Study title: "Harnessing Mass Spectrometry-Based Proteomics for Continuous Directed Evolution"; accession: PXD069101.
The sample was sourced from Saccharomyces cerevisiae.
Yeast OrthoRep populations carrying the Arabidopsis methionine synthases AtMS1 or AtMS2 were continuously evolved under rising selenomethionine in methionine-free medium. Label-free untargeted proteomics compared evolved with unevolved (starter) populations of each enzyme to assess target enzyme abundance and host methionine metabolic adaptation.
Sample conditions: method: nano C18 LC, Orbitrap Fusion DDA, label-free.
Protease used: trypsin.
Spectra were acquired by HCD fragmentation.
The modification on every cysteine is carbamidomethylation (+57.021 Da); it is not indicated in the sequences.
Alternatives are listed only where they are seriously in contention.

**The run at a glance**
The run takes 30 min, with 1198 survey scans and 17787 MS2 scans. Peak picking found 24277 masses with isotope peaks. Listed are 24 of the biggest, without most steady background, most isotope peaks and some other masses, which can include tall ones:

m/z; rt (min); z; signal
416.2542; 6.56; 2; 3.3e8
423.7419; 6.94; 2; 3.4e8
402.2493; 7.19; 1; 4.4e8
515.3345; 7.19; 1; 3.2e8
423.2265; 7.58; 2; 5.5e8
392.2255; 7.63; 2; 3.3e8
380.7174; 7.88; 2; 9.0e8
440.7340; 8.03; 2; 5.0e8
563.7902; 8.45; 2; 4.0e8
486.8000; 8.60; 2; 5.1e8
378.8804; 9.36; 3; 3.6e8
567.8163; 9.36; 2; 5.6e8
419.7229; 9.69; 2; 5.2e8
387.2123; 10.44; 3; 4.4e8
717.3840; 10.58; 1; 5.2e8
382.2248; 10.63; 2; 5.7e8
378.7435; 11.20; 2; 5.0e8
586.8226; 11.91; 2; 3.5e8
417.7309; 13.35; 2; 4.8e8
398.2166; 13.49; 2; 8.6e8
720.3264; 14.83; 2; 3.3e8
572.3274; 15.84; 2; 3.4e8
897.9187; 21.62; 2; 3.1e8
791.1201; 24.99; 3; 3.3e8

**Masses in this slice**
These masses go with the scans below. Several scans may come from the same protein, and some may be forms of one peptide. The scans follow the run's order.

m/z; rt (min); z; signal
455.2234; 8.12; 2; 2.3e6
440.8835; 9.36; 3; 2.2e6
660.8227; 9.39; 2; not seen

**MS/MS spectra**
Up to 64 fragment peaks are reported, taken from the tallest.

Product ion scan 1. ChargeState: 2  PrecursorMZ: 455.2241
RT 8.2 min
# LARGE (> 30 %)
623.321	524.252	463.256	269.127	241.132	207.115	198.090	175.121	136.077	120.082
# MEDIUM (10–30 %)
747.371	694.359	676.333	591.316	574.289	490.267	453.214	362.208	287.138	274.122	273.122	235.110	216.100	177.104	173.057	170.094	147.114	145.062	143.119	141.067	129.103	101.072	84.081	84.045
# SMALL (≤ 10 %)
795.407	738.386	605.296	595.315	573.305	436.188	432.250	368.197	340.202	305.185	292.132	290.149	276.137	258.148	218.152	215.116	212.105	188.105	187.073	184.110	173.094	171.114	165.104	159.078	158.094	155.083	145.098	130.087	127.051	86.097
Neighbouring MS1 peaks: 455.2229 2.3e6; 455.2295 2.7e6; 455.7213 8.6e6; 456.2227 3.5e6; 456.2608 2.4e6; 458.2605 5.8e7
Assignments: 84.045 is immonium E-H2O, 84.081 is immonium K-NH3, 129.103 is y1-H2O, 130.087 is y1-NH3, 136.077 is immonium Y, 147.114 is y1, 159.078 is a2, 187.073 is b2, 216.100 is a3, 258.148 is y2-H2O, 432.250 is y4, 595.315 is y5
Candidates, best first: {"ADGAYGVEK": "90%"}
From: Probable family 17 glucosidase SCW4 (SCW4, P53334)

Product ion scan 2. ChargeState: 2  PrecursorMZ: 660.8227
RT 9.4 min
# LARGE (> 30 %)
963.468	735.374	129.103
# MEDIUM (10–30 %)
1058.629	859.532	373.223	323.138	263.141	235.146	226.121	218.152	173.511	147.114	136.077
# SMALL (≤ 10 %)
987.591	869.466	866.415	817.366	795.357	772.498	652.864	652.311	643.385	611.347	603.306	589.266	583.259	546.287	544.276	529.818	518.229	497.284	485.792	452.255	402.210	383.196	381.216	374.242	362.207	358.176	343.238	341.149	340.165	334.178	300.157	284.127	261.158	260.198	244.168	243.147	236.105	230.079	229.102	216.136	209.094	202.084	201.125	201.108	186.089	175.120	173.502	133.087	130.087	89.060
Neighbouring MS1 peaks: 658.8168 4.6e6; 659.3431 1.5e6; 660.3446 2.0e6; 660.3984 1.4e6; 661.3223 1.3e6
Assignments: 129.103 is y1-H2O, 130.087 is y1-NH3, 136.077 is immonium Y, 147.114 is y1, 201.125 is y2-NH3, 202.084 is a2, 218.152 is y2, 230.079 is b2, 284.127 is internal PAD, 340.165 is b3-H2O, 341.149 is b3-NH3, 358.176 is b3, 381.216 is y3, 452.255 is y4, 518.229 is internal PADAY, 546.287 is y10^2+, 583.259 is internal PMPADA, 589.266 is internal PADAYA, 603.306 is y11^2+, 652.311 is parent-NH3^2+, 735.374 is y7, 866.415 is y8, 963.468 is y9
Candidates, best first: {"DNKPMPADAYAK": "99%"}
From: NADPH-dependent 1-acyldihydroxyacetone phosphate reductase (AYR1, P40471)

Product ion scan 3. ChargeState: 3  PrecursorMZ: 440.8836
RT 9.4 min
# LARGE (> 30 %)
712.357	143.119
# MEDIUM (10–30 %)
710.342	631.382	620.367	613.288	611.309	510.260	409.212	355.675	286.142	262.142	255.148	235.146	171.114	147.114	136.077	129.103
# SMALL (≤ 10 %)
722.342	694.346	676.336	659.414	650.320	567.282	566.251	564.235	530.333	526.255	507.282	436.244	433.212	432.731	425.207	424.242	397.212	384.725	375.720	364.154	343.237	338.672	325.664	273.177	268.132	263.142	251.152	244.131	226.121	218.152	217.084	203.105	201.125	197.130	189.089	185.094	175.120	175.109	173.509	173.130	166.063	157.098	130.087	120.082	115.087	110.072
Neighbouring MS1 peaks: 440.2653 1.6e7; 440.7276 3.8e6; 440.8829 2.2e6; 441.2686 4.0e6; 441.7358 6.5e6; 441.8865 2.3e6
Assignments: 129.103 is y1-H2O, 130.087 is y1-NH3, 136.077 is immonium Y, 147.114 is y1, 201.125 is y2-NH3, 218.152 is y2, 567.282 is y5
Candidates, best first: {"DNKPMPADAYAK": "90%"}
From: NADPH-dependent 1-acyldihydroxyacetone phosphate reductase (AYR1, P40471)

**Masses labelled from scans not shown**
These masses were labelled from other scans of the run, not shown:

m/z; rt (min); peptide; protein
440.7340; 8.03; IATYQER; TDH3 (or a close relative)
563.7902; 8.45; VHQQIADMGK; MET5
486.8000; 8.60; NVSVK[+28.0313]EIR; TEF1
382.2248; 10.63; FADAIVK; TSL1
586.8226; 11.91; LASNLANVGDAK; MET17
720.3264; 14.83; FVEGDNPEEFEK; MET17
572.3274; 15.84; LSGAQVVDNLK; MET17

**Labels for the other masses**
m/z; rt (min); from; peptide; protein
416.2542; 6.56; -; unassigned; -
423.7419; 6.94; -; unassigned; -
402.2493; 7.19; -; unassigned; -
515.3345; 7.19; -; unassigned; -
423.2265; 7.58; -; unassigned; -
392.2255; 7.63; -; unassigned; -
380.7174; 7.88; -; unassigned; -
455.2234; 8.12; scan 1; ADGAYGVEK; SCW4
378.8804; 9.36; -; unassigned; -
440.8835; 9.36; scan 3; DNKPMPADAYAK; AYR1
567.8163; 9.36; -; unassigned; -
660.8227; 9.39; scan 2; DNKPMPADAYAK; AYR1
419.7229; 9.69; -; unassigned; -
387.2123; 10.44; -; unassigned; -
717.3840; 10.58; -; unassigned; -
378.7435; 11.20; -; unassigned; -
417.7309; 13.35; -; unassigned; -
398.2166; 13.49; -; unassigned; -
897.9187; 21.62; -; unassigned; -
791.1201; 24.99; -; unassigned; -